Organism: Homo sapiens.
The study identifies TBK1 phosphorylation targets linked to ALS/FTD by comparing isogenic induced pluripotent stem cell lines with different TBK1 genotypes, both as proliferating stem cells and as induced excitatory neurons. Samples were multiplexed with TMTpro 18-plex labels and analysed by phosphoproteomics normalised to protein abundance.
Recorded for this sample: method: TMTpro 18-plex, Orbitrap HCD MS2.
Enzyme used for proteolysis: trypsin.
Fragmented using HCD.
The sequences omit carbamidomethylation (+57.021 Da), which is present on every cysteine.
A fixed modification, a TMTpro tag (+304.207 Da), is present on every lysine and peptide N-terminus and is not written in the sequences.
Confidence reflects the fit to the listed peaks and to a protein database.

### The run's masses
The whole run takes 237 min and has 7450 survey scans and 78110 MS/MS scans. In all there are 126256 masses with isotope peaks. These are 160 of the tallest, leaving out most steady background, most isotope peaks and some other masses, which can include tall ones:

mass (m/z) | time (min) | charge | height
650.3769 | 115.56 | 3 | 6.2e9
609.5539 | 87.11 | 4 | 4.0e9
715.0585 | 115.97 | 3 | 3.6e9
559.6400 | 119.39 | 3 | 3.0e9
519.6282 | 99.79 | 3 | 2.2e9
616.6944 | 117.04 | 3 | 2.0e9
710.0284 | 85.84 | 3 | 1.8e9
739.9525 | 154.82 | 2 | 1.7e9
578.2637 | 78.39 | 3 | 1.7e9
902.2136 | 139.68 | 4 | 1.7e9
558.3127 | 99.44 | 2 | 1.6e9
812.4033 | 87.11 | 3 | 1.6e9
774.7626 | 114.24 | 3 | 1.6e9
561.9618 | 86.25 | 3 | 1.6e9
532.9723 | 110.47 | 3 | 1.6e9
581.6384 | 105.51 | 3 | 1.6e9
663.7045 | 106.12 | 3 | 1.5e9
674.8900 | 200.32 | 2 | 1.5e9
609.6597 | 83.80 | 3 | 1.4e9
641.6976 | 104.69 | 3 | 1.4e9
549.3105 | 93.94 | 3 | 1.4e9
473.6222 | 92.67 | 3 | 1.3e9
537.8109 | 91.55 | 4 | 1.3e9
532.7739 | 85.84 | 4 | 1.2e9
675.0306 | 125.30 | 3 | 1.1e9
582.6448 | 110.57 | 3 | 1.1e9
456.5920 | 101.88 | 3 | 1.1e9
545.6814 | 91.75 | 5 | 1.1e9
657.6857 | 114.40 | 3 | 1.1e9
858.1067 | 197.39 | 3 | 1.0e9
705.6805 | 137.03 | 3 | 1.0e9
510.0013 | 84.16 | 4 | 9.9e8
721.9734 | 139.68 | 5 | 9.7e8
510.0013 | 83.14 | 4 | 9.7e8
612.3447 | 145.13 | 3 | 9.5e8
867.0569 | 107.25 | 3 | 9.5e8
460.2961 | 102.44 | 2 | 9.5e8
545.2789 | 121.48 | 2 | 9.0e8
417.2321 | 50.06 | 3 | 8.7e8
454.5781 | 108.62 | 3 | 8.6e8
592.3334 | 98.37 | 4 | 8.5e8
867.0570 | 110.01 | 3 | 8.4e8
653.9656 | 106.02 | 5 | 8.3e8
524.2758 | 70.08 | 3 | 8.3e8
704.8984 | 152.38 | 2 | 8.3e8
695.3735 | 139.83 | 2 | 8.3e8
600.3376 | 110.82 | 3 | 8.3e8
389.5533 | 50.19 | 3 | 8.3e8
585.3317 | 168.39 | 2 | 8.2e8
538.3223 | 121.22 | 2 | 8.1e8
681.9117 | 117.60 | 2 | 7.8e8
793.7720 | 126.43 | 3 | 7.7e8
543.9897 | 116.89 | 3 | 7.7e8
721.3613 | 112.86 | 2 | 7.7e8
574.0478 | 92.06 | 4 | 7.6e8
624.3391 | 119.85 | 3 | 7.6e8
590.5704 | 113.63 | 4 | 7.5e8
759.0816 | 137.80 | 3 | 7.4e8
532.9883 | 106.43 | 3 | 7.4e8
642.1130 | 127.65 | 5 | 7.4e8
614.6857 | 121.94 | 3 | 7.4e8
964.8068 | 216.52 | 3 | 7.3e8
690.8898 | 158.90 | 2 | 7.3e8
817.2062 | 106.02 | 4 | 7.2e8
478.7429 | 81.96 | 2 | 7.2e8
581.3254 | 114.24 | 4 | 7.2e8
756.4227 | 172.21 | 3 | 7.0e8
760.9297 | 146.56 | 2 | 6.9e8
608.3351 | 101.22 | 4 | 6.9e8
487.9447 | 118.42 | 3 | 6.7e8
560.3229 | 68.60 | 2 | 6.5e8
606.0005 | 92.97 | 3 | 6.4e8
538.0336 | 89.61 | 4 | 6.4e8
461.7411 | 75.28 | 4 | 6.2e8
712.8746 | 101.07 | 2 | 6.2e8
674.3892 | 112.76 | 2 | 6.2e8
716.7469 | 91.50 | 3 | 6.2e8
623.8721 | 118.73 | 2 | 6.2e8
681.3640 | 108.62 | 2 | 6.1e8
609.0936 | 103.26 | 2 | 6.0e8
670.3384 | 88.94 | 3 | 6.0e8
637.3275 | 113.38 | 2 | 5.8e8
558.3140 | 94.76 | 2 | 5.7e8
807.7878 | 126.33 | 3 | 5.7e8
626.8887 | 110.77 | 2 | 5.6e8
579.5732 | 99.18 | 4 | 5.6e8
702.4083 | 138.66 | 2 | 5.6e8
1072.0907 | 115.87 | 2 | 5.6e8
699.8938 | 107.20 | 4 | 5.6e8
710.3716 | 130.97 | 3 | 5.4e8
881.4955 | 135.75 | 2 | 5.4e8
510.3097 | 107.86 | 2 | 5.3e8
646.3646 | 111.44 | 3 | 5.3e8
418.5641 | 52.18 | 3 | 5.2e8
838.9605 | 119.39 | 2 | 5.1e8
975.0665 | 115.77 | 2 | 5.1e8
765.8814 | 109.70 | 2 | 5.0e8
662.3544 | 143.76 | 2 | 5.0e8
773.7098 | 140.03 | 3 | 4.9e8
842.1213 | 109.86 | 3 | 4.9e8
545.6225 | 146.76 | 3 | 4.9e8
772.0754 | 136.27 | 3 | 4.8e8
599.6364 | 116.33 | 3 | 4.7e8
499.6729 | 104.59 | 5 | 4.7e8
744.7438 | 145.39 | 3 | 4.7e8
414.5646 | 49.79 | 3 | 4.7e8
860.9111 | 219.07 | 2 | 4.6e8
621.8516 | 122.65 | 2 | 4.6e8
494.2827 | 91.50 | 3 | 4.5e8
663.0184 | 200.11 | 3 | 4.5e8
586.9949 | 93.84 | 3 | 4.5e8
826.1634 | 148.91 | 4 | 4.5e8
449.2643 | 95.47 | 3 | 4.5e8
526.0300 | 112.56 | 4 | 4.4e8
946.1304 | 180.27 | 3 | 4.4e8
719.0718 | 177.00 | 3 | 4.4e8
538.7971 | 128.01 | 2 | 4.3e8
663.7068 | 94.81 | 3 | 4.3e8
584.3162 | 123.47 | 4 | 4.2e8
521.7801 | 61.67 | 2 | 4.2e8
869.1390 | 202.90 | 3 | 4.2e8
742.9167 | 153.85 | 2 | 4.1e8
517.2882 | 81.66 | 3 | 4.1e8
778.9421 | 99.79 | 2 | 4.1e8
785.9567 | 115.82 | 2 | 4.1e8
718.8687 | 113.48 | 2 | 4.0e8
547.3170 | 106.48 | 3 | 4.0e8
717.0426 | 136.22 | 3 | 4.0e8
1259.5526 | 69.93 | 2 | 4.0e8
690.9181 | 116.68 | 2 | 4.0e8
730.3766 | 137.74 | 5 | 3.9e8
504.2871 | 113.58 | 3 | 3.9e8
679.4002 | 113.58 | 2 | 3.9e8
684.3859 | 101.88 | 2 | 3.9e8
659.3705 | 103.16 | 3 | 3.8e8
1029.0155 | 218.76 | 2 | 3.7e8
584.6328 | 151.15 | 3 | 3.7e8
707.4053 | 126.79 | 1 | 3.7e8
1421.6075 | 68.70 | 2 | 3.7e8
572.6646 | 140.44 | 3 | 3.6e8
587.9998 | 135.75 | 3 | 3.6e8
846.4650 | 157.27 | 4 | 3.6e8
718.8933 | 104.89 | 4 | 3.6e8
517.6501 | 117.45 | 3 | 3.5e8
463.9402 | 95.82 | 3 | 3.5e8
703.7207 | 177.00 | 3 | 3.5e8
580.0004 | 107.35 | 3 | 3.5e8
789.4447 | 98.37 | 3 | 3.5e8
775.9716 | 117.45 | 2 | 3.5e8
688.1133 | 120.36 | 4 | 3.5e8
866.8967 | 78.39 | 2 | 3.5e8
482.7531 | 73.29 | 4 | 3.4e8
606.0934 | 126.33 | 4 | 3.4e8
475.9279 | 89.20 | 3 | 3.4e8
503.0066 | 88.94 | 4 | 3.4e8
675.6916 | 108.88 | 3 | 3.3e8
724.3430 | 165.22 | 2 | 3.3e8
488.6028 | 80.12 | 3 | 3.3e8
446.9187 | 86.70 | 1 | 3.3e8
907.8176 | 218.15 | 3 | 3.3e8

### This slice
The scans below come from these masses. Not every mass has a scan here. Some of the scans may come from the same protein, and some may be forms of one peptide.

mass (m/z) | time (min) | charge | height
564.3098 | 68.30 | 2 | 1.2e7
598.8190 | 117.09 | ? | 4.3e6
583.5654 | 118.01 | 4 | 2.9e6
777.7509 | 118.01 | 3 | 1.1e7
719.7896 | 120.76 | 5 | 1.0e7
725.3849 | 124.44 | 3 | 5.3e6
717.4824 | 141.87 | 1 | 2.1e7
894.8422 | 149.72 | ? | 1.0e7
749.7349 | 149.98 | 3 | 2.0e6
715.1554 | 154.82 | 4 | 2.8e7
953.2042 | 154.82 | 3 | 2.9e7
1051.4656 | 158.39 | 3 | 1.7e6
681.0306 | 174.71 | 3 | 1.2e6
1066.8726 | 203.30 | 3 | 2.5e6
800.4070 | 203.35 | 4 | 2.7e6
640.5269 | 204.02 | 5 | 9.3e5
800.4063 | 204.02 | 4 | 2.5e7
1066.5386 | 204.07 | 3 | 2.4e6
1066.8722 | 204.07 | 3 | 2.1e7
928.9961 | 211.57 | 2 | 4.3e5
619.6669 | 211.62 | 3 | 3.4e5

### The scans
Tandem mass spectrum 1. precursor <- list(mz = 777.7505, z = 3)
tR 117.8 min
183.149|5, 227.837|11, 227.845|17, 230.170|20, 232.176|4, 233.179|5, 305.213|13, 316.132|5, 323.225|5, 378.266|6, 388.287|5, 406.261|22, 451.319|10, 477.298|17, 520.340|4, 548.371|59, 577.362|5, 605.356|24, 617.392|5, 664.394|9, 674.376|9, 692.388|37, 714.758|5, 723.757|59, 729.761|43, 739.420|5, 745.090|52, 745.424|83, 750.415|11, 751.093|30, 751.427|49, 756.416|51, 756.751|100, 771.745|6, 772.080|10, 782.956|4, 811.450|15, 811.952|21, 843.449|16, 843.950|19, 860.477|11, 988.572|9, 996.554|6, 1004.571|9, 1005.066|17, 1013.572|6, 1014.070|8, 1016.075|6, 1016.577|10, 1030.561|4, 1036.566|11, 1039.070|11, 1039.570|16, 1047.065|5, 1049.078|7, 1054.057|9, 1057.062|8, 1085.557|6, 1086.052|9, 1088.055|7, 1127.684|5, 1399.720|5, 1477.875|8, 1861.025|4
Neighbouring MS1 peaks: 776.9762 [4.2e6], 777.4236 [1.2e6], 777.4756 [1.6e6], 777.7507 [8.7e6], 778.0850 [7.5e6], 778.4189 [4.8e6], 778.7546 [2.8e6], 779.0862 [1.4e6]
Matches: {"TAQSPAM(ox)VGSPIRS(ph)PK": "95%"}
Source protein: Transcription initiation factor TFIID subunit 3 (TAF3, Q5VWG9)
What each peak is: 451.319 y1, 548.371 y2, 406.261 b1, 477.298 b2, 605.356 b3, 692.388 b4, 860.477 b6, 617.392 y3-H3PO4, 1127.684 y8-H3PO4, 674.376 b4-H2O, 843.449 b6-NH3, 378.266 a1, 577.362 a3, 664.394 a4, 745.090 parent-H3PO4+++, 756.416 parent-CH4SO+++, 771.745 parent-H2O+++, 772.080 parent-NH3+++, 316.132 int(PAM(ox)), 305.213 intact tag, 745.424 parent-H3PO4+++ 13C, 756.751 parent-CH4SO+++ 13C

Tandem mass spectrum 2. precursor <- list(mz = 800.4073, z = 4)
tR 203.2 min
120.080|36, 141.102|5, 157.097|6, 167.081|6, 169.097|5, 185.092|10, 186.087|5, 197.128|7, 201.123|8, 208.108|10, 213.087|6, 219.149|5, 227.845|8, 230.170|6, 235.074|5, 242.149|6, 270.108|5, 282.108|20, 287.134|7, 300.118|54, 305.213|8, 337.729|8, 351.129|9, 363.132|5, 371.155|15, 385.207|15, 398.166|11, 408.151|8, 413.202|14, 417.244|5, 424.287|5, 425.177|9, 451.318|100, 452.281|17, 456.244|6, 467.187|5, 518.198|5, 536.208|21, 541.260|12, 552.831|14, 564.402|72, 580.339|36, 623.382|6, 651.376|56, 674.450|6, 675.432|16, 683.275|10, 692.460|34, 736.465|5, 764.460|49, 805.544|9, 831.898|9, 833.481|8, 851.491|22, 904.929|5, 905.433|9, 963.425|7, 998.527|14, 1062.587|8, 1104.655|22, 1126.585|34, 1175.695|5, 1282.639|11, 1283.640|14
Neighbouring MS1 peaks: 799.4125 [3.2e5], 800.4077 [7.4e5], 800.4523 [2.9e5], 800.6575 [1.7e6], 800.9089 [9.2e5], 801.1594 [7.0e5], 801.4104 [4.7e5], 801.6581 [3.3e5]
Matches: {"FQALSM(ox)QSS(ph)PN(deam)GQFVAPSDIQLK": "85%", "another sequence or form": "15%"}
Source protein: Zinc finger MYM-type protein 2 (ZMYM2, Q9UBW7)
What each peak is: 451.318 y1, 564.402 y2, 692.460 y3, 805.544 y4, 1104.655 y7, 552.831 y7++, 1175.695 y8, 452.281 b1, 580.339 b2, 651.376 b3, 764.460 b4, 851.491 b5, 998.527 b6, 1126.585 b7, 674.450 y3-H2O, 675.432 y3-NH3, 833.481 b5-H2O, 1062.587 b7-CH4SO, 1282.639 b9-H3PO4, 424.287 a1, 623.382 a3, 736.465 a4, 141.102 int(AP-CO), 157.097 int(PS-CO), 167.081 int(PS-H2O), 169.097 int(AP), 185.092 int(PS), 186.087 int(GQ), 201.123 int(LS), 213.087 int(PN(deam)), 235.074 int(SM(ox)), 242.149 int(IQ), 270.108 int(PN(deam)G), 282.108 int(PSD-H2O), 300.118 int(PSD), 363.132 int(SM(ox)Q), 371.155 int(APSD), 398.166 int(PN(deam)GQ), 413.202 int(PSDI), 541.260 int(PSDIQ), 120.080 imm. F, 305.213 intact tag, 1283.640 b9-H3PO4 13C

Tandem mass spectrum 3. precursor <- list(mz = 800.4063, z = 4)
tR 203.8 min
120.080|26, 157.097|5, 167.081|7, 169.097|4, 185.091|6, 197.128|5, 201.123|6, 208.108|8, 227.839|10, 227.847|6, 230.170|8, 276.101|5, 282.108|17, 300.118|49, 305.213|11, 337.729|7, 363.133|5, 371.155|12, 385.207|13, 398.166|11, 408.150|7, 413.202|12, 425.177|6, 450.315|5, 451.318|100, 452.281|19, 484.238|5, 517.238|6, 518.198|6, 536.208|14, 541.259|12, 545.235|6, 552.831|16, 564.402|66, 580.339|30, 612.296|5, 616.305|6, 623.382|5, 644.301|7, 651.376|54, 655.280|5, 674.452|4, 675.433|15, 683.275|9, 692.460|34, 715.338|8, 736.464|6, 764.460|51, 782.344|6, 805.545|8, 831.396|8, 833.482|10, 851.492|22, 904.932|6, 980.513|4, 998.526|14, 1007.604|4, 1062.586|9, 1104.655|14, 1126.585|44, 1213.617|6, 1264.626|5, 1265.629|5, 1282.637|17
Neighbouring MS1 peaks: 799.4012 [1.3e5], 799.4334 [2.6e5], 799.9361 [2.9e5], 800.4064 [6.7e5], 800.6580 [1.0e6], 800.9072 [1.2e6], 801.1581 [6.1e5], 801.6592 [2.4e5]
The same precursor as scan 2. Recurring here: that scan's b6, b7, y1, y2, y3, y4, y7 and y7++.
Matches: {"FQALSM(ox)QSS(ph)PN(deam)GQFVAPSDIQLK": "85%", "another sequence or form": "15%"}
Source protein: Zinc finger MYM-type protein 2 (ZMYM2, Q9UBW7)
What each peak is: 451.318 y1, 564.402 y2, 692.460 y3, 805.545 y4, 1007.604 y6, 1104.655 y7, 552.831 y7++, 452.281 b1, 580.339 b2, 651.376 b3, 764.460 b4, 851.492 b5, 998.526 b6, 1126.585 b7, 1213.617 b8, 674.452 y3-H2O, 675.433 y3-NH3, 833.482 b5-H2O, 980.513 b6-H2O, 1062.586 b7-CH4SO, 1282.637 b9-H3PO4, 623.382 a3, 736.464 a4, 157.097 int(PS-CO), 167.081 int(PS-H2O), 169.097 int(AP), 185.091 int(PS), 201.123 int(LS), 276.101 int(M(ox)Q), 282.108 int(PSD-H2O), 300.118 int(PSD), 363.133 int(SM(ox)Q), 371.155 int(APSD), 398.166 int(PN(deam)GQ), 413.202 int(PSDI), 541.259 int(PSDIQ), 545.235 int(PN(deam)GQF), 644.301 int(PN(deam)GQFV), 120.080 imm. F, 305.213 intact tag

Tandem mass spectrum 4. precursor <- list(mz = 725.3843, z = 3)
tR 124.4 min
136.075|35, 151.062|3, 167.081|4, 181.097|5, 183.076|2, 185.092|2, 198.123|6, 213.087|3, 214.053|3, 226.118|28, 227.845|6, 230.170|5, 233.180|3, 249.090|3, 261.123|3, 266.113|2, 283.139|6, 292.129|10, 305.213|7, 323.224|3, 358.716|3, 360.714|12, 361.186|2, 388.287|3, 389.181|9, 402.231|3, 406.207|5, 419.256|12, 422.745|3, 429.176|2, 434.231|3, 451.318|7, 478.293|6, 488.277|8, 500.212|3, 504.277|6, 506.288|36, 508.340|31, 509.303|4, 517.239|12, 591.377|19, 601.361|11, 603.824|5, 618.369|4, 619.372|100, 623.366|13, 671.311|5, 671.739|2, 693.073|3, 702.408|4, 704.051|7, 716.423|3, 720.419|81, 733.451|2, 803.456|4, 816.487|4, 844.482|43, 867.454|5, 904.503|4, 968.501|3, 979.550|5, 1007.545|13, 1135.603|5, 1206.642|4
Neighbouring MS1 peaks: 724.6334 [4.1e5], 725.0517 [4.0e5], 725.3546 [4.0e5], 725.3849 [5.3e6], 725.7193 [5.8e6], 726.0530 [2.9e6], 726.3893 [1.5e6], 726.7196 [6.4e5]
Matches: {"NSLPQYQATM(ox)PDGK": "99%"}
Source protein: Zinc finger MYM-type protein 2 (ZMYM2, Q9UBW7)
What each peak is: 451.318 y1, 508.340 y2, 623.366 y3, 720.419 y4, 360.714 y4++, 867.454 y5, 434.231 y5++, 968.501 y6, 419.256 b1, 506.288 b2, 619.372 b3, 716.423 b4, 844.482 b5, 1007.545 b6, 1135.603 b7, 1206.642 b8, 702.408 y4-H2O, 803.456 y5-CH4SO, 402.231 y5-CH4SO++, 904.503 y6-CH4SO, 488.277 b2-H2O, 601.361 b3-H2O, 478.293 a2, 591.377 a3, 816.487 a5, 979.550 a6, 704.051 parent-CH4SO+++, 185.092 int(PD-CO), 198.123 int(PQ-CO), 213.087 int(PD), 226.118 int(PQ), 249.090 int(TM(ox)), 292.129 int(QY), 389.181 int(PQY), 517.239 int(PQYQ), 136.075 imm. Y, 305.213 intact tag

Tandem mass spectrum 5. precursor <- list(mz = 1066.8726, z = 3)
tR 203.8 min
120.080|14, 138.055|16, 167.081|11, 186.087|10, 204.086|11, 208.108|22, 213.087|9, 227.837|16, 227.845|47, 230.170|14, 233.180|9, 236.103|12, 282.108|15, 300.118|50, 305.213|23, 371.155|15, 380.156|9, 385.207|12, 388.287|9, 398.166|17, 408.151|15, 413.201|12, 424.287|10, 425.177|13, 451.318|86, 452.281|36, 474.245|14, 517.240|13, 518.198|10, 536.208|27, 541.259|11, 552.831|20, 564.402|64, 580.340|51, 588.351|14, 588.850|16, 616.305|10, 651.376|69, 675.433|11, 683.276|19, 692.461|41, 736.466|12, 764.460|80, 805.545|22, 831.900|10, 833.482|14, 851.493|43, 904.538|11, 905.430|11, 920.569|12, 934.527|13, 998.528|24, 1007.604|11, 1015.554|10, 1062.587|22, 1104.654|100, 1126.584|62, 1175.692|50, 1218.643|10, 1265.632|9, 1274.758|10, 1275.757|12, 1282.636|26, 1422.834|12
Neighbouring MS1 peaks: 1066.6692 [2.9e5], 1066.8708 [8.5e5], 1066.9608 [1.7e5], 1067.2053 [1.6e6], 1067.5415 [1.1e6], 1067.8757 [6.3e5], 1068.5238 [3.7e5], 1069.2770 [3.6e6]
Same neutral mass as scan 3, in a different charge state and at about the same time. The peaks in common include that scan's b7, y1, y2, y3, y4, y6, y7 and y7++.
Matches: {"FQALSM(ox)QSS(ph)PN(deam)GQFVAPSDIQLK": "85%", "another sequence or form": "15%"}
Source protein: Zinc finger MYM-type protein 2 (ZMYM2, Q9UBW7)
What each peak is: 451.318 y1, 564.402 y2, 692.461 y3, 805.545 y4, 920.569 y5, 1007.604 y6, 1104.654 y7, 552.831 y7++, 1175.692 y8, 588.351 y8++, 1274.758 y9, 452.281 b1, 580.340 b2, 651.376 b3, 764.460 b4, 851.493 b5, 998.528 b6, 1126.584 b7, 675.433 y3-NH3, 833.482 b5-H2O, 934.527 b6-CH4SO, 1062.587 b7-CH4SO, 1282.636 b9-H3PO4, 424.287 a1, 736.466 a4, 186.087 int(GQ), 213.087 int(PN(deam)), 282.108 int(PSD-H2O), 300.118 int(PSD), 371.155 int(APSD), 398.166 int(PN(deam)GQ), 413.201 int(PSDI), 541.259 int(PSDIQ), 120.080 imm. F, 305.213 intact tag, 588.850 y8++ 13C, 1275.757 y9 13C

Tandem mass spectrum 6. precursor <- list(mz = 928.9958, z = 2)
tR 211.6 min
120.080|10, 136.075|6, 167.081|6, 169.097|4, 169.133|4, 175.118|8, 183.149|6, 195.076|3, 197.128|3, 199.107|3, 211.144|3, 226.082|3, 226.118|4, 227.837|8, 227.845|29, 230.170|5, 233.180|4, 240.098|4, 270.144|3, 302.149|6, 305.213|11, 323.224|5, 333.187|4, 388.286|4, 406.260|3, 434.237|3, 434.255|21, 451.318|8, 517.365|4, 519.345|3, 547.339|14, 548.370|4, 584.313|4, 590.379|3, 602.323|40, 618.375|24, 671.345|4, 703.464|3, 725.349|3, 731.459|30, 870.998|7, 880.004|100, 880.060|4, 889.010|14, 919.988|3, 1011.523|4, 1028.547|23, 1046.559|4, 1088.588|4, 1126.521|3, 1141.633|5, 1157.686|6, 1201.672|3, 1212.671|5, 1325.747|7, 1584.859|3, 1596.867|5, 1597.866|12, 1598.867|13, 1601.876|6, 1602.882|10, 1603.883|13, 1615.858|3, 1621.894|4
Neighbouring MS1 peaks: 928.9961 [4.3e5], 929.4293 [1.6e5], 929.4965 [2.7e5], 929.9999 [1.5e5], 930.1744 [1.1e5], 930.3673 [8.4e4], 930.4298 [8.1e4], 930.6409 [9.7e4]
Matches: {"ELALPLFS(ph)PATASR": "99%"}
Source protein: Transcription initiation factor TFIID subunit 3 (TAF3, Q5VWG9)
What each peak is: 175.118 y1, 333.187 y3, 434.237 y4, 602.323 y6, 1126.521 y10, 434.255 b1, 547.339 b2, 618.375 b3, 731.459 b4, 584.313 y6-H2O, 671.345 y7-H3PO4, 1028.547 y10-H3PO4, 1141.633 y11-H3PO4, 1212.671 y12-H3PO4, 1325.747 y13-H3PO4, 1157.686 b8-H3PO4, 406.260 a1, 519.345 a2, 590.379 a3, 703.464 a4, 880.004 parent-H3PO4++, 919.988 parent-H2O++, 169.097 int(PA), 183.149 int(LP-CO), 211.144 int(LP), 270.144 int(PAT), 120.080 imm. F, 305.213 intact tag

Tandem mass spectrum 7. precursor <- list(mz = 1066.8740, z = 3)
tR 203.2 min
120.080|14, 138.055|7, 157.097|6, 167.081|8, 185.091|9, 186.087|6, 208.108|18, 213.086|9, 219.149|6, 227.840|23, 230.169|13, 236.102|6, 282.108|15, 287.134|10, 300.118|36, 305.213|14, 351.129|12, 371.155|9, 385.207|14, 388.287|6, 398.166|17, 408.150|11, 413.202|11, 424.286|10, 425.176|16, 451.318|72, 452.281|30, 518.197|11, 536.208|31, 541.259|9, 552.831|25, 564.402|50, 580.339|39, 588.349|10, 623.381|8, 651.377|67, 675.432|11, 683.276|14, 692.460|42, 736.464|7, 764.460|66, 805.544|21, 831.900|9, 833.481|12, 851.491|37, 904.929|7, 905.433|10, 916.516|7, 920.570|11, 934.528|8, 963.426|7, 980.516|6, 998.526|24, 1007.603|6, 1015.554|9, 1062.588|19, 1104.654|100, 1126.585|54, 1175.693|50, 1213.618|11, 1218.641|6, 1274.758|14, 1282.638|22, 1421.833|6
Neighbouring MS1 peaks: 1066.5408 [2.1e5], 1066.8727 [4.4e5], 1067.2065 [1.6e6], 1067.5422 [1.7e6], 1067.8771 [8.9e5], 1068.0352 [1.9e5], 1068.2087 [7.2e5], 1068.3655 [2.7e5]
The same neutral mass as scan 2, at another charge and at about the same time. Recurring here: scan 2's b7, y1, y2, y3, y4, y7, y7++ and y8.
Matches: {"FQALSM(ox)QSS(ph)PN(deam)GQFVAPSDIQLK": "85%", "another sequence or form": "15%"}
Source protein: Zinc finger MYM-type protein 2 (ZMYM2, Q9UBW7)
What each peak is: 451.318 y1, 564.402 y2, 692.460 y3, 805.544 y4, 920.570 y5, 1007.603 y6, 1104.654 y7, 552.831 y7++, 1175.693 y8, 588.349 y8++, 1274.758 y9, 1421.833 y10, 452.281 b1, 580.339 b2, 651.377 b3, 764.460 b4, 851.491 b5, 998.526 b6, 1126.585 b7, 1213.618 b8, 675.432 y3-NH3, 833.481 b5-H2O, 934.528 b6-CH4SO, 980.516 b6-H2O, 1062.588 b7-CH4SO, 1282.638 b9-H3PO4, 424.286 a1, 623.381 a3, 736.464 a4, 157.097 int(PS-CO), 167.081 int(PS-H2O), 185.091 int(PS), 186.087 int(GQ), 213.086 int(PN(deam)), 282.108 int(PSD-H2O), 300.118 int(PSD), 371.155 int(APSD), 398.166 int(PN(deam)GQ), 413.202 int(PSDI), 541.259 int(PSDIQ), 120.080 imm. F, 305.213 intact tag

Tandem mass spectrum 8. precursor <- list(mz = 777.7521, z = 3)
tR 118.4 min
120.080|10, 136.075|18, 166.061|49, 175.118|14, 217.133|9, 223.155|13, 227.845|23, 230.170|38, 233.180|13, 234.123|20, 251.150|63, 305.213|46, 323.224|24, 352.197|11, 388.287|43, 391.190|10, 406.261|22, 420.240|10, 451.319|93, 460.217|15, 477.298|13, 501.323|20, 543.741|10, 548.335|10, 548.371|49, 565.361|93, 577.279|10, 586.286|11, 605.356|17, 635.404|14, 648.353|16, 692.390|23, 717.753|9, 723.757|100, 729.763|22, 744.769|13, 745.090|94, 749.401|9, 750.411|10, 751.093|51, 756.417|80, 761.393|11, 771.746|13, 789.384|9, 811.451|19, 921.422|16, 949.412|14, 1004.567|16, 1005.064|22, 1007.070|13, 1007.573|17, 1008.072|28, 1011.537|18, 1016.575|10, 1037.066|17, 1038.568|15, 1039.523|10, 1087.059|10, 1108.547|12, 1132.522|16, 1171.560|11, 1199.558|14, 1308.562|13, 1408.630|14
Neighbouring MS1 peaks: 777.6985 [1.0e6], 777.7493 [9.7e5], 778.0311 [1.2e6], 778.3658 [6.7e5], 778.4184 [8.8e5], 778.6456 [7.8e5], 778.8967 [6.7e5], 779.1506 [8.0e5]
Same precursor as scan 1. A modification may sit on another residue here, which would move the fragments between the two sites. Recurring here: that scan's b1, b2, b3, b4, y1 and y2.
Matches: {"TAQSPAM(ox)VGS(ph)PIRSPK": "75%", "TAQS(ph)PAM(ox)VGSPIRSPK": "25%"}
Localization is not certain.
Source protein: Transcription initiation factor TFIID subunit 3 (TAF3, Q5VWG9)
What each peak is (best match): 451.319 y1, 548.371 y2, 635.404 y3, 501.323 y6++, 406.261 b1, 477.298 b2, 605.356 b3, 692.390 b4, 745.090 parent-H3PO4+++, 756.417 parent-CH4SO+++, 771.746 parent-H2O+++, 305.213 intact tag

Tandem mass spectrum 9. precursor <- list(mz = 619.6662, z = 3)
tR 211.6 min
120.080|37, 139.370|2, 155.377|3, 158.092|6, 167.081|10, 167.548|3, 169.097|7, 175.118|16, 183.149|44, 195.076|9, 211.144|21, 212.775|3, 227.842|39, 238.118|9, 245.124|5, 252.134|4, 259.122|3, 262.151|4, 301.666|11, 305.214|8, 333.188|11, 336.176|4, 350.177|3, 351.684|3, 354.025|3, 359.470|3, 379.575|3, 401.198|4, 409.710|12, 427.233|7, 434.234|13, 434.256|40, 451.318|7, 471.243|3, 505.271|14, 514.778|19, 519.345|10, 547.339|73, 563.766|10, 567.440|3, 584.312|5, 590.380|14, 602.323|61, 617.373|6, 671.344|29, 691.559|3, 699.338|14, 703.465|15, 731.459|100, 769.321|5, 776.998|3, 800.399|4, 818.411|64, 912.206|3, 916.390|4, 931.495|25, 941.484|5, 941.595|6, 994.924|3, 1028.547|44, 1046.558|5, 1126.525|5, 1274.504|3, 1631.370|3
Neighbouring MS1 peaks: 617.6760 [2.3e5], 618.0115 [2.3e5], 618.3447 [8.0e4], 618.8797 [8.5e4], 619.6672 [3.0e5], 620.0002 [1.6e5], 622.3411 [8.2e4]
The same neutral mass as scan 6, in a different charge state and at about the same time. Recurring here: that scan's b1, b2, b4, y1, y3, y4, y6 and y10.
Matches: {"ELALPLFS(ph)PATASR": "99%"}
Source protein: Transcription initiation factor TFIID subunit 3 (TAF3, Q5VWG9)
What each peak is: 175.118 y1, 262.151 y2, 333.188 y3, 434.234 y4, 505.271 y5, 602.323 y6, 301.666 y6++, 769.321 y7, 916.390 y8, 1126.525 y10, 563.766 y10++, 434.256 b1, 547.339 b2, 731.459 b4, 941.595 b6, 158.092 y1-NH3, 245.124 y2-NH3, 584.312 y6-H2O, 671.344 y7-H3PO4, 336.176 y7-H3PO4++, 818.411 y8-H3PO4, 409.710 y8-H3PO4++, 931.495 y9-H3PO4, 1028.547 y10-H3PO4, 514.778 y10-H3PO4++, 519.345 a2, 590.380 a3, 703.465 a4, 169.097 int(PA), 183.149 int(LP-CO), 211.144 int(LP), 120.080 imm. F, 305.214 intact tag

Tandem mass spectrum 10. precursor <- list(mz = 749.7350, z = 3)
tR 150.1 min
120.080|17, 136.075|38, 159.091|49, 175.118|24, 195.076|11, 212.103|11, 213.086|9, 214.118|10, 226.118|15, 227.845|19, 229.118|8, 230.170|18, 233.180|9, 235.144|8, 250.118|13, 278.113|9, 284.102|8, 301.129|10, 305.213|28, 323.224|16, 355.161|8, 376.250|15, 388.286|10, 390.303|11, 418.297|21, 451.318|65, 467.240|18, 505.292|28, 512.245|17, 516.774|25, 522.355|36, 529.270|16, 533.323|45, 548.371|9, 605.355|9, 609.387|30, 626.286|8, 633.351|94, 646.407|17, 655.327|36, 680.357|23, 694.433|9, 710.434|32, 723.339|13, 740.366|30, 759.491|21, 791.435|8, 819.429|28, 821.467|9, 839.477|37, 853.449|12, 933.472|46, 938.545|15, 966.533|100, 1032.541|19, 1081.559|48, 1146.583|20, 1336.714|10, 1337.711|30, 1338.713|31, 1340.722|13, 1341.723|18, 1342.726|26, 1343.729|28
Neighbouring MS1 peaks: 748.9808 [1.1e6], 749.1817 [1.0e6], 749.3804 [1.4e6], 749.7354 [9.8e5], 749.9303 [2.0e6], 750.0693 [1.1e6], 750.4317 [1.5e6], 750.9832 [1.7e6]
Matches: {"AEQWNVNYVETSAK": "99%"}
Source protein: Ras-related protein Ral-A (RALA, P11233)
What each peak is: 451.318 y1, 522.355 y2, 609.387 y3, 710.434 y4, 839.477 y5, 938.545 y6, 376.250 b1, 505.292 b2, 633.351 b3, 819.429 b4, 933.472 b5, 1032.541 b6, 1146.583 b7, 821.467 y5-H2O, 605.355 a3, 791.435 a4, 136.075 imm. Y, 159.091 imm. W, 305.213 intact tag
Apparently also in the isolation window: IDIIPNPQER (2+), giving 175.118 y1, 529.270 y4, 533.323 b2, 646.407 b3, 740.366 y6, 759.491 b4, 853.449 y7, 966.533 y8, 1081.559 y9

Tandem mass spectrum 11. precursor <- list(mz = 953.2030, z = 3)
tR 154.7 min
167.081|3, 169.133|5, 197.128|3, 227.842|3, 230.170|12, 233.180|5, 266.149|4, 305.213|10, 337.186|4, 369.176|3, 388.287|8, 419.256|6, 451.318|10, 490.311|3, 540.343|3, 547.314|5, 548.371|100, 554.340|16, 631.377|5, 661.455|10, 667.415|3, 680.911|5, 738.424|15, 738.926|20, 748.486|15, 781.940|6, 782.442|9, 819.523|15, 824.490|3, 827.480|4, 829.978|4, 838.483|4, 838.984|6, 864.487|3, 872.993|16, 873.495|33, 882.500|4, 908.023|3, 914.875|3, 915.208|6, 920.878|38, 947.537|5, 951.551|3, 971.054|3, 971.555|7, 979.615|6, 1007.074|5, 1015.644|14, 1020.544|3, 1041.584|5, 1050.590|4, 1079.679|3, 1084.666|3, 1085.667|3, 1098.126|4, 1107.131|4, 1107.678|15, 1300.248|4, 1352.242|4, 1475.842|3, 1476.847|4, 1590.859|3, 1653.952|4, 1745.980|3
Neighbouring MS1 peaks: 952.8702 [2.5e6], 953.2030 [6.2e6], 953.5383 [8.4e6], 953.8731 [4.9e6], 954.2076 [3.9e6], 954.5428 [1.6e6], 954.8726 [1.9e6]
Matches: {"NQKQPGVDSLS(ph)PVASLPK": "99%"}
Source protein: Zinc finger MYM-type protein 2 (ZMYM2, Q9UBW7)
What each peak is: 451.318 y1, 548.371 y2, 661.455 y3, 748.486 y4, 819.523 y5, 1015.644 y7, 419.256 b1, 547.314 b2, 979.615 b3, 490.311 b3++, 1107.678 b4, 554.340 b4++, 631.377 b6++, 680.911 b7++, 1475.842 b8, 738.424 b8++, 781.940 b9++, 838.483 b10++, 1084.666 y8-H3PO4, 872.993 b11-H3PO4++, 971.054 b13-H3PO4++, 1079.679 a4, 169.133 int(PV-CO), 197.128 int(PV), 369.176 int(PGVD), 305.213 intact tag, 738.926 b8++ 13C, 782.442 b9++ 13C, 838.984 b10++ 13C, 873.495 b11-H3PO4++ 13C, 1085.667 y8-H3PO4 13C, 1476.847 b8 13C

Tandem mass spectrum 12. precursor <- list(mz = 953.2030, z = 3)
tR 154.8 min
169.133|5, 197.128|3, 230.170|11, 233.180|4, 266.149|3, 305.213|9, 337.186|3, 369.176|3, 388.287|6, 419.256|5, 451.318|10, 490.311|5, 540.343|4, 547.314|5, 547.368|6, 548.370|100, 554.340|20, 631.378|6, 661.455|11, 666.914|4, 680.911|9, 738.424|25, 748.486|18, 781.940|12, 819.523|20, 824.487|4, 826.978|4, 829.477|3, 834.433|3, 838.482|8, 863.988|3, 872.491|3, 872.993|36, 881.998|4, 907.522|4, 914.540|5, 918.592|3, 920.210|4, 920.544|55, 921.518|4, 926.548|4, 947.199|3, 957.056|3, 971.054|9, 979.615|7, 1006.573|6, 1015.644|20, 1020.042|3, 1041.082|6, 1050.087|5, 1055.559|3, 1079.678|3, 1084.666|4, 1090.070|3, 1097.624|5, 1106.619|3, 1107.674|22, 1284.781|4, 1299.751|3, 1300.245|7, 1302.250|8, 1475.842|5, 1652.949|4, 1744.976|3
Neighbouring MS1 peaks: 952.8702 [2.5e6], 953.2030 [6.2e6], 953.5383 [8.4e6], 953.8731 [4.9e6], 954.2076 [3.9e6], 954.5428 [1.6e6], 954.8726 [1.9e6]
The same precursor as scan 11 and at about the same time. The peaks in common include scan 11's b9++, b10++, y1, y2, y3, y4, y5 and y7.
Matches: {"NQKQPGVDSLS(ph)PVASLPK": "99%"}
Source protein: Zinc finger MYM-type protein 2 (ZMYM2, Q9UBW7)
What each peak is: 451.318 y1, 548.370 y2, 661.455 y3, 748.486 y4, 819.523 y5, 918.592 y6, 1015.644 y7, 419.256 b1, 547.314 b2, 979.615 b3, 490.311 b3++, 1107.674 b4, 554.340 b4++, 631.378 b6++, 680.911 b7++, 1475.842 b8, 738.424 b8++, 781.940 b9++, 838.482 b10++, 1020.042 b13++, 1055.559 b14++, 1084.666 y8-H3PO4, 1284.781 y10-H3PO4, 1652.949 y14-H3PO4, 826.978 y14-H3PO4++, 829.477 b10-H2O++, 1744.976 b11-H3PO4, 872.993 b11-H3PO4++, 921.518 b12-H3PO4++, 971.054 b13-H3PO4++, 1006.573 b14-H3PO4++, 1050.087 b15-H3PO4++, 1090.070 b15-H2O++, 1106.619 b16-H3PO4++, 1079.678 a4, 920.544 parent-H3PO4+++, 947.199 parent-H2O+++, 169.133 int(PV-CO), 197.128 int(PV), 369.176 int(PGVD), 305.213 intact tag

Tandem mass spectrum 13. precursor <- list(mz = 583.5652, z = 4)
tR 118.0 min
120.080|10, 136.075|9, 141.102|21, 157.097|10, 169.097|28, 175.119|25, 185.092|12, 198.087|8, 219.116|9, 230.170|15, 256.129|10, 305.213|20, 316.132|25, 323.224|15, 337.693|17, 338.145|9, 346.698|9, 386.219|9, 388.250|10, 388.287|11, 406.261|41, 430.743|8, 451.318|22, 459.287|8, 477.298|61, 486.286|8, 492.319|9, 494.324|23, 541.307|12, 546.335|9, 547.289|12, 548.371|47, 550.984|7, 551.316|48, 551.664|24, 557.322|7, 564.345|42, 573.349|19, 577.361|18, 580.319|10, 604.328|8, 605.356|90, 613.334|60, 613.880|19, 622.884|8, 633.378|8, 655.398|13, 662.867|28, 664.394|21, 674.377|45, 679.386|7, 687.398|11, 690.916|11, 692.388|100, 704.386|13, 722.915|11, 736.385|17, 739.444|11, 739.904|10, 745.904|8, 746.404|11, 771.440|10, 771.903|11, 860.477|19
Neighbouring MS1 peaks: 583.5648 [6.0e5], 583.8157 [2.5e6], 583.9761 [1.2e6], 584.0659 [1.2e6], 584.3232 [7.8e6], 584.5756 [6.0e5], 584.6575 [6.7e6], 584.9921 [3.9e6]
Same neutral mass as scan 1, at another charge and at about the same time. Shared peaks include that scan's b1, b2, b3, b4, b6, y1 and y2.
Matches: {"TAQSPAM(ox)VGSPIRS(ph)PK": "98%"}
Source protein: Transcription initiation factor TFIID subunit 3 (TAF3, Q5VWG9)
What each peak is: 451.318 y1, 548.371 y2, 541.307 y6++, 613.334 y8++, 662.867 y9++, 736.385 y10++, 771.903 y11++, 547.289 y12+++, 406.261 b1, 477.298 b2, 605.356 b3, 692.388 b4, 860.477 b6, 492.319 y6-H3PO4++, 564.345 y8-H3PO4++, 604.328 y8-H2O++, 613.880 y9-H3PO4++, 687.398 y10-H3PO4++, 704.386 y10-CH4SO++, 722.915 y11-H3PO4++, 739.904 y11-CH4SO++, 459.287 b2-H2O, 674.377 b4-H2O, 577.361 a3, 664.394 a4, 141.102 int(PA-CO), 157.097 int(VG), 169.097 int(PA), 185.092 int(SP), 256.129 int(SPA), 316.132 int(PAM(ox)), 305.213 intact tag

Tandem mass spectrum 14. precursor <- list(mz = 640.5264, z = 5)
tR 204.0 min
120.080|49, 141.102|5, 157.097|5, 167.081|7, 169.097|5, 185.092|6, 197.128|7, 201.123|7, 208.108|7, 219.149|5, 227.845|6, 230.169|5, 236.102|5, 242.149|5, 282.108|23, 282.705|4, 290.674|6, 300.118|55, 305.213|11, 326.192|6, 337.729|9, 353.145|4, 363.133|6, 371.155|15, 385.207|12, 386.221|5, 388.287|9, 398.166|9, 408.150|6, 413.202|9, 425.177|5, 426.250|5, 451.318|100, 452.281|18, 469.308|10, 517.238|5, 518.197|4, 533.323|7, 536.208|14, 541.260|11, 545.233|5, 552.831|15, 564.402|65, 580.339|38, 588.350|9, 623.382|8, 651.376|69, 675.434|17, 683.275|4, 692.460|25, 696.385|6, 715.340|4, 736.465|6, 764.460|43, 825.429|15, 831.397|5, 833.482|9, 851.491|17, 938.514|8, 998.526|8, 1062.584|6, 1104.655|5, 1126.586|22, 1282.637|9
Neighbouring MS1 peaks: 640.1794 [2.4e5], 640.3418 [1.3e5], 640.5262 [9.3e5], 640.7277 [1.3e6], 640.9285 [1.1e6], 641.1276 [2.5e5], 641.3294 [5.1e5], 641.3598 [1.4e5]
Same neutral mass as scan 5, at another charge and at about the same time. Recurring here: that scan's b6, b7, y1, y2, y3, y7, y7++ and y8++.
Matches: {"FQALSM(ox)QSS(ph)PN(deam)GQFVAPSDIQLK": "85%", "another sequence or form": "15%"}
Source protein: Zinc finger MYM-type protein 2 (ZMYM2, Q9UBW7)
What each peak is: 451.318 y1, 564.402 y2, 282.705 y2++, 692.460 y3, 1104.655 y7, 552.831 y7++, 588.350 y8++, 452.281 b1, 580.339 b2, 651.376 b3, 764.460 b4, 851.491 b5, 998.526 b6, 1126.586 b7, 675.434 y3-NH3, 833.482 b5-H2O, 1062.584 b7-CH4SO, 1282.637 b9-H3PO4, 623.382 a3, 736.465 a4, 141.102 int(AP-CO), 157.097 int(PS-CO), 167.081 int(PS-H2O), 169.097 int(AP), 185.092 int(PS), 201.123 int(LS), 242.149 int(IQ), 282.108 int(PSD-H2O), 300.118 int(PSD), 363.133 int(SM(ox)Q), 371.155 int(APSD), 398.166 int(PN(deam)GQ), 413.202 int(PSDI), 541.260 int(PSDIQ), 545.233 int(PN(deam)GQF), 120.080 imm. F, 305.213 intact tag

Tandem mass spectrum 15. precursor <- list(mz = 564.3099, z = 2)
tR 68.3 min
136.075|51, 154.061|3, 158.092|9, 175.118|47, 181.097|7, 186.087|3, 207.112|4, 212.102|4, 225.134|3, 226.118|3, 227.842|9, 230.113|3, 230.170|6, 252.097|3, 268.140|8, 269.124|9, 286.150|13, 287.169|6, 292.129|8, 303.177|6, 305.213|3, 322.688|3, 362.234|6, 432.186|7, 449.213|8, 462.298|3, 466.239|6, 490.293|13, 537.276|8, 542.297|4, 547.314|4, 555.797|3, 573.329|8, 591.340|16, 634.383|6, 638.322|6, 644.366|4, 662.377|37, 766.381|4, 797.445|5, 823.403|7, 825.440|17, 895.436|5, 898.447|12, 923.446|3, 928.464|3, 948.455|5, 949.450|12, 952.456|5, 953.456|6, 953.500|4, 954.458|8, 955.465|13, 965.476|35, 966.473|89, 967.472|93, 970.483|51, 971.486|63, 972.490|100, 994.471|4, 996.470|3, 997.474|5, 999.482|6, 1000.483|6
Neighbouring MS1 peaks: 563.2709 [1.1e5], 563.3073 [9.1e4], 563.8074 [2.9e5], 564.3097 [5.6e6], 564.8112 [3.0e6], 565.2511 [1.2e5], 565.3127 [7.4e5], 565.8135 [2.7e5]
Matches: {"GQTAYQR": "99%"}
Source protein: Zinc finger MYM-type protein 2 (ZMYM2, Q9UBW7) (or a close relative)
What each peak is: 175.118 y1, 303.177 y2, 466.239 y3, 537.276 y4, 638.322 y5, 766.381 y6, 362.234 b1, 490.293 b2, 591.340 b3, 662.377 b4, 825.440 b5, 953.500 b6, 158.092 y1-NH3, 286.150 y2-NH3, 449.213 y3-NH3, 573.329 b3-H2O, 644.366 b4-H2O, 462.298 a2, 634.383 a4, 797.445 a5, 555.797 parent-NH3++, 136.075 imm. Y, 305.213 intact tag

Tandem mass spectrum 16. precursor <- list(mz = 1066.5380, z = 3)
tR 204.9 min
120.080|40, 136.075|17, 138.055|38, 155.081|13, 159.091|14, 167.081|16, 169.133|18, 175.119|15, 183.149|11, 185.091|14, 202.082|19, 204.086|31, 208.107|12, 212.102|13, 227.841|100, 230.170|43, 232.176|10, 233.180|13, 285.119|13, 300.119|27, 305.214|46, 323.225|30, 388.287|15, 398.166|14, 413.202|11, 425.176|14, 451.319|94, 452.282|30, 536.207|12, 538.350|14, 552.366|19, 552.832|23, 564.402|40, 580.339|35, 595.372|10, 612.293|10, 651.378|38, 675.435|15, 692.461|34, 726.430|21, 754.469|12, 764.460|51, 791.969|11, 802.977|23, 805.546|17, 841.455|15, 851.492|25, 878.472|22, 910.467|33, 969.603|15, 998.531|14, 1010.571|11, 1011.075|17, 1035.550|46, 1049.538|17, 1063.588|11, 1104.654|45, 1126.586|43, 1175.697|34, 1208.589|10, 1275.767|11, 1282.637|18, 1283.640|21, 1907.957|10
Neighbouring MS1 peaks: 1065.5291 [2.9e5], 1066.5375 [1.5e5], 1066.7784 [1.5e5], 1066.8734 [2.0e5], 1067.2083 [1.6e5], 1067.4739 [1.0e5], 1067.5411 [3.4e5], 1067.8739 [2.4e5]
Against scan 14, this peptide measures about 1.00 Da lighter. Shared peaks include scan 14's b5, b6, b7, y1, y2, y3, y7 and y7++.
Matches: {"FQALSM(ox)QSS(ph)PNGQFVAPSDIQLK": "80%", "FQALSM(ox)QS(ph)SPNGQFVAPSDIQLK": "10%"}
Localization is not certain.
Source protein: Zinc finger MYM-type protein 2 (ZMYM2, Q9UBW7)
What each peak is (best match): 451.319 y1, 564.402 y2, 692.461 y3, 805.546 y4, 1104.654 y7, 552.832 y7++, 1175.697 y8, 452.282 b1, 580.339 b2, 651.378 b3, 764.460 b4, 851.492 b5, 998.531 b6, 1126.586 b7, 675.435 y3-NH3, 1208.589 y19-H2O++, 1282.637 b9-H3PO4, 300.119 int(PSD), 413.202 int(PSDI), 120.080 imm. F, 305.214 intact tag, 1283.640 b9-H3PO4 13C

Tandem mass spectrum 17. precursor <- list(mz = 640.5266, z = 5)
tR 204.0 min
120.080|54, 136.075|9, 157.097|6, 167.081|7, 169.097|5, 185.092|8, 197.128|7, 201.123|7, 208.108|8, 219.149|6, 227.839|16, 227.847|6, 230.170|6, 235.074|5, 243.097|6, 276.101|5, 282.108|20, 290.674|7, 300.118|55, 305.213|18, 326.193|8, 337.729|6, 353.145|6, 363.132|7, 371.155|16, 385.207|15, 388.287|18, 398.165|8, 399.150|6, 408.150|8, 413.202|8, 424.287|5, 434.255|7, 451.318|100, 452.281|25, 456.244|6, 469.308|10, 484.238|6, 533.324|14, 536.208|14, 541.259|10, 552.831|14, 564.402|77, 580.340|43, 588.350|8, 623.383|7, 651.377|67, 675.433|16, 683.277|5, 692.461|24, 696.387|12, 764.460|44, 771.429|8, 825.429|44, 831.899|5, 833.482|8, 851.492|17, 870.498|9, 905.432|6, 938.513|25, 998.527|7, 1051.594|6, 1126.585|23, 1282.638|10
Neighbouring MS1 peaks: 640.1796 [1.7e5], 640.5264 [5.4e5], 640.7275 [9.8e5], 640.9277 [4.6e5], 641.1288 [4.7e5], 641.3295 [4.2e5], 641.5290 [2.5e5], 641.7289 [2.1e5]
Same neutral mass as scan 3, at another charge and at about the same time. Recurring here: that scan's b4, b5, b6, b7, y1, y2, y3 and y7++.
Matches: {"FQALSM(ox)QSS(ph)PN(deam)GQFVAPSDIQLK": "85%", "another sequence or form": "15%"}
Source protein: Zinc finger MYM-type protein 2 (ZMYM2, Q9UBW7)
What each peak is: 451.318 y1, 564.402 y2, 692.461 y3, 552.831 y7++, 588.350 y8++, 452.281 b1, 580.340 b2, 651.377 b3, 764.460 b4, 851.492 b5, 998.527 b6, 1126.585 b7, 675.433 y3-NH3, 833.482 b5-H2O, 1282.638 b9-H3PO4, 424.287 a1, 623.383 a3, 157.097 int(PS-CO), 167.081 int(PS-H2O), 169.097 int(AP), 185.092 int(PS), 201.123 int(LS), 235.074 int(SM(ox)), 276.101 int(M(ox)Q), 282.108 int(PSD-H2O), 300.118 int(PSD), 363.132 int(SM(ox)Q), 371.155 int(APSD), 398.165 int(PN(deam)GQ), 413.202 int(PSDI), 541.259 int(PSDIQ), 120.080 imm. F, 305.213 intact tag

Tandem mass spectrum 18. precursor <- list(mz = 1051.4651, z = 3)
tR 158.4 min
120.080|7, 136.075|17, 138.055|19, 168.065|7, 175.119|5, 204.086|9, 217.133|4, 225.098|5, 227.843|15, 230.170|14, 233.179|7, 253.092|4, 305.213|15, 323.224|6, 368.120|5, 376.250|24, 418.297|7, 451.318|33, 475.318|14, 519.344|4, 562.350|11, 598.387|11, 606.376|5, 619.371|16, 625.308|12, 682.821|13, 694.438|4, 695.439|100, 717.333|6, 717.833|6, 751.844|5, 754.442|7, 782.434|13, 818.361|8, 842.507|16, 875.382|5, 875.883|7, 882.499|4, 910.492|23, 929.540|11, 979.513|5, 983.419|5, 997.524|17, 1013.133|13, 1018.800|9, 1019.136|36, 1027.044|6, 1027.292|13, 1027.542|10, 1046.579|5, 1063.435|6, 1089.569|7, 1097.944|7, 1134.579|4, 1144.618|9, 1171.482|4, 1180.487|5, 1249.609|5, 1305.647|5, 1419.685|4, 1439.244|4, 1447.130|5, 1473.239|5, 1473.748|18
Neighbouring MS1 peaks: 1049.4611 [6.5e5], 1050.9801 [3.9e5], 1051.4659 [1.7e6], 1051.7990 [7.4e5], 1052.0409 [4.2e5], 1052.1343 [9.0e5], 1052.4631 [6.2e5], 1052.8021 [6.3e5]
Matches: {"AVSGYQSHDDS(ph)SDNSECSFPFK": "90%", "AVSGYQSHDDSS(ph)DNSECSFPFK": "10%"}
Localization is not certain.
Source protein: Zinc finger MYM-type protein 2 (ZMYM2, Q9UBW7)
What each peak is (best match): 451.318 y1, 598.387 y2, 695.439 y3, 842.507 y4, 929.540 y5, 1089.569 y6, 1305.647 y8, 1419.685 y9, 376.250 b1, 475.318 b2, 562.350 b3, 619.371 b4, 782.434 b5, 910.492 b6, 997.524 b7, 1134.579 b8, 1249.609 b9, 625.308 b9++, 682.821 b10++, 979.513 b7-H2O, 717.333 b11-H3PO4++, 818.361 b13-H3PO4++, 875.382 b14-H3PO4++, 983.419 b16-H3PO4++, 1063.435 b17-H3PO4++, 1180.487 b19-H3PO4++, 754.442 a5, 882.499 a6, 1018.800 parent-H3PO4+++, 225.098 int(SH), 253.092 int(HD), 368.120 int(HDD), 120.080 imm. F, 136.075 imm. Y, 305.213 intact tag, 717.833 b11-H3PO4++ 13C, 875.883 b14-H3PO4++ 13C

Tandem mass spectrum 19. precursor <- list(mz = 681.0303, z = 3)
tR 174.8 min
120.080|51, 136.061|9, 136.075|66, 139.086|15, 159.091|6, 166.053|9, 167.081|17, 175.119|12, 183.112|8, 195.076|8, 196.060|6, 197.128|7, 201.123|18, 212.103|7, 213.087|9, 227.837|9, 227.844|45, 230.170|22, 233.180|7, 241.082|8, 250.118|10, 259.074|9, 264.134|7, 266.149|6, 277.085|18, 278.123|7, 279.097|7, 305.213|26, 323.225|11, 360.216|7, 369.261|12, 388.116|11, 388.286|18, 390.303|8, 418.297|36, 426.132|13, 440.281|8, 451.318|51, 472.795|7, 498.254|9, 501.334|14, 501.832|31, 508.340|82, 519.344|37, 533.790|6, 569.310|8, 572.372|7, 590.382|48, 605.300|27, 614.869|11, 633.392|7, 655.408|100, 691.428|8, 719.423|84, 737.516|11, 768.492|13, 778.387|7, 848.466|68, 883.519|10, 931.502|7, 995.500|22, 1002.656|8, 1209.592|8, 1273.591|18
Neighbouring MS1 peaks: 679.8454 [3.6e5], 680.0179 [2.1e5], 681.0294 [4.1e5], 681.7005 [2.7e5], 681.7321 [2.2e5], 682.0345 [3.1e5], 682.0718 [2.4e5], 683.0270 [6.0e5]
Matches: {"ITAEEM(ox)YDIFGK": "99%"}
Source protein: Splicing factor 3B subunit 6 (SF3B6, Q9Y3B4)
What each peak is: 451.318 y1, 508.340 y2, 655.408 y3, 768.492 y4, 883.519 y5, 418.297 b1, 519.344 b2, 590.382 b3, 719.423 b4, 848.466 b5, 995.500 b6, 1273.591 b8, 501.334 b2-H2O, 572.372 b3-H2O, 931.502 b6-CH4SO, 1209.592 b8-CH4SO, 390.303 a1, 691.428 a4, 259.074 int(EM(ox)-H2O), 277.085 int(EM(ox)), 279.097 int(YD), 426.132 int(M(ox)YD), 120.080 imm. F, 136.075 imm. Y, 305.213 intact tag

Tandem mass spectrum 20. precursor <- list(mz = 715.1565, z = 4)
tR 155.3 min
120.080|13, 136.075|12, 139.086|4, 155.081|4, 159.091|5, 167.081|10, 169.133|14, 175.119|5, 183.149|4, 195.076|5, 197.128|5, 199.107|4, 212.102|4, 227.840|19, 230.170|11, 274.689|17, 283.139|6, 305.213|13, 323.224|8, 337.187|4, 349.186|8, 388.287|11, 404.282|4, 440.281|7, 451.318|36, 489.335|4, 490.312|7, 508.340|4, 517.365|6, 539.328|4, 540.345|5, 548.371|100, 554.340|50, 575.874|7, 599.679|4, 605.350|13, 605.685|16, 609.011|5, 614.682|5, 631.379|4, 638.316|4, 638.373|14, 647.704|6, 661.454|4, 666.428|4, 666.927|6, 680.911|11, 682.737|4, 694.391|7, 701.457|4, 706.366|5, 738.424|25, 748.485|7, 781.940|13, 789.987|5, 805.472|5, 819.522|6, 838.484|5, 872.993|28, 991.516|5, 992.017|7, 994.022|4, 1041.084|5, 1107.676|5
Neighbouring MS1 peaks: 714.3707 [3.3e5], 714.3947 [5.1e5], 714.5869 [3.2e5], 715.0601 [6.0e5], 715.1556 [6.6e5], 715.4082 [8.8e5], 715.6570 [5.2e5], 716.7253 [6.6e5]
Same neutral mass as scan 11, at another charge. Shared peaks include that scan's b8++, b9++, b10++, y1, y2, y3, y4 and y5.
Matches: {"NQKQPGVDSLS(ph)PVASLPK": "98%"}
Source protein: Zinc finger MYM-type protein 2 (ZMYM2, Q9UBW7)
What each peak is: 451.318 y1, 548.371 y2, 274.689 y2++, 661.454 y3, 748.485 y4, 819.522 y5, 490.312 b3++, 1107.676 b4, 554.340 b4++, 631.379 b6++, 680.911 b7++, 738.424 b8++, 781.940 b9++, 838.484 b10++, 872.993 b11-H3PO4++, 155.081 int(PG), 169.133 int(PV-CO), 197.128 int(PV), 283.139 int(QPG), 305.213 intact tag

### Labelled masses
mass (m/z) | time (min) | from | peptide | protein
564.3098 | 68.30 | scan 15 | GQTAYQR | ZMYM2 (or a close relative)
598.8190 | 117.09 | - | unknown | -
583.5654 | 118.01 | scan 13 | TAQSPAM(ox)VGSPIRS(ph)PK | TAF3
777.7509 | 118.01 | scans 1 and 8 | TAQSPAM(ox)VGSPIRS(ph)PK | TAF3
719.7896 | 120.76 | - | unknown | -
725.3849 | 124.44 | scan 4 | NSLPQYQATM(ox)PDGK | ZMYM2
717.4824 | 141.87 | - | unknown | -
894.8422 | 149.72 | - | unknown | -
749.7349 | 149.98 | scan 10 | AEQWNVNYVETSAK | RALA
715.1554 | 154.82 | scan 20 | NQKQPGVDSLS(ph)PVASLPK | ZMYM2
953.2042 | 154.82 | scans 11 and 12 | NQKQPGVDSLS(ph)PVASLPK | ZMYM2
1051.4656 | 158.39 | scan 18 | AVSGYQSHDDS(ph)SDNSECSFPFK (site uncertain) | ZMYM2
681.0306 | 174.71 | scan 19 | ITAEEM(ox)YDIFGK | SF3B6
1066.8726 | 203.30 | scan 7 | FQALSM(ox)QSS(ph)PN(deam)GQFVAPSDIQLK | ZMYM2
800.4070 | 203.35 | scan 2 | FQALSM(ox)QSS(ph)PN(deam)GQFVAPSDIQLK | ZMYM2
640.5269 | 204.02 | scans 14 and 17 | FQALSM(ox)QSS(ph)PN(deam)GQFVAPSDIQLK | ZMYM2
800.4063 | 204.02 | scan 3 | FQALSM(ox)QSS(ph)PN(deam)GQFVAPSDIQLK | ZMYM2
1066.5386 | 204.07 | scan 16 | FQALSM(ox)QSS(ph)PNGQFVAPSDIQLK (site uncertain) | ZMYM2
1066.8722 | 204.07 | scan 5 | FQALSM(ox)QSS(ph)PN(deam)GQFVAPSDIQLK | ZMYM2
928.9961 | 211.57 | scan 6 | ELALPLFS(ph)PATASR | TAF3
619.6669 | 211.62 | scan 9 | ELALPLFS(ph)PATASR | TAF3

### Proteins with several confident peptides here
- Scans 1, 6, 8, 9 and 13: 2 peptides of Transcription initiation factor TFIID subunit 3 (TAF3, Q5VWG9). These scans cover residues 288-303 and 660-673 of its 929 residues.
- Scans 2, 3, 4, 5, 7, 11, 12, 14, 15, 16, 17, 18 and 20: 5 peptides of Zinc finger MYM-type protein 2 (ZMYM2, Q9UBW7). These scans cover residues 295-312, 341-347, 590-603, 616-638 and 1050-1071 of its 1377 residues. 1 of the peptides could also come from a close relative.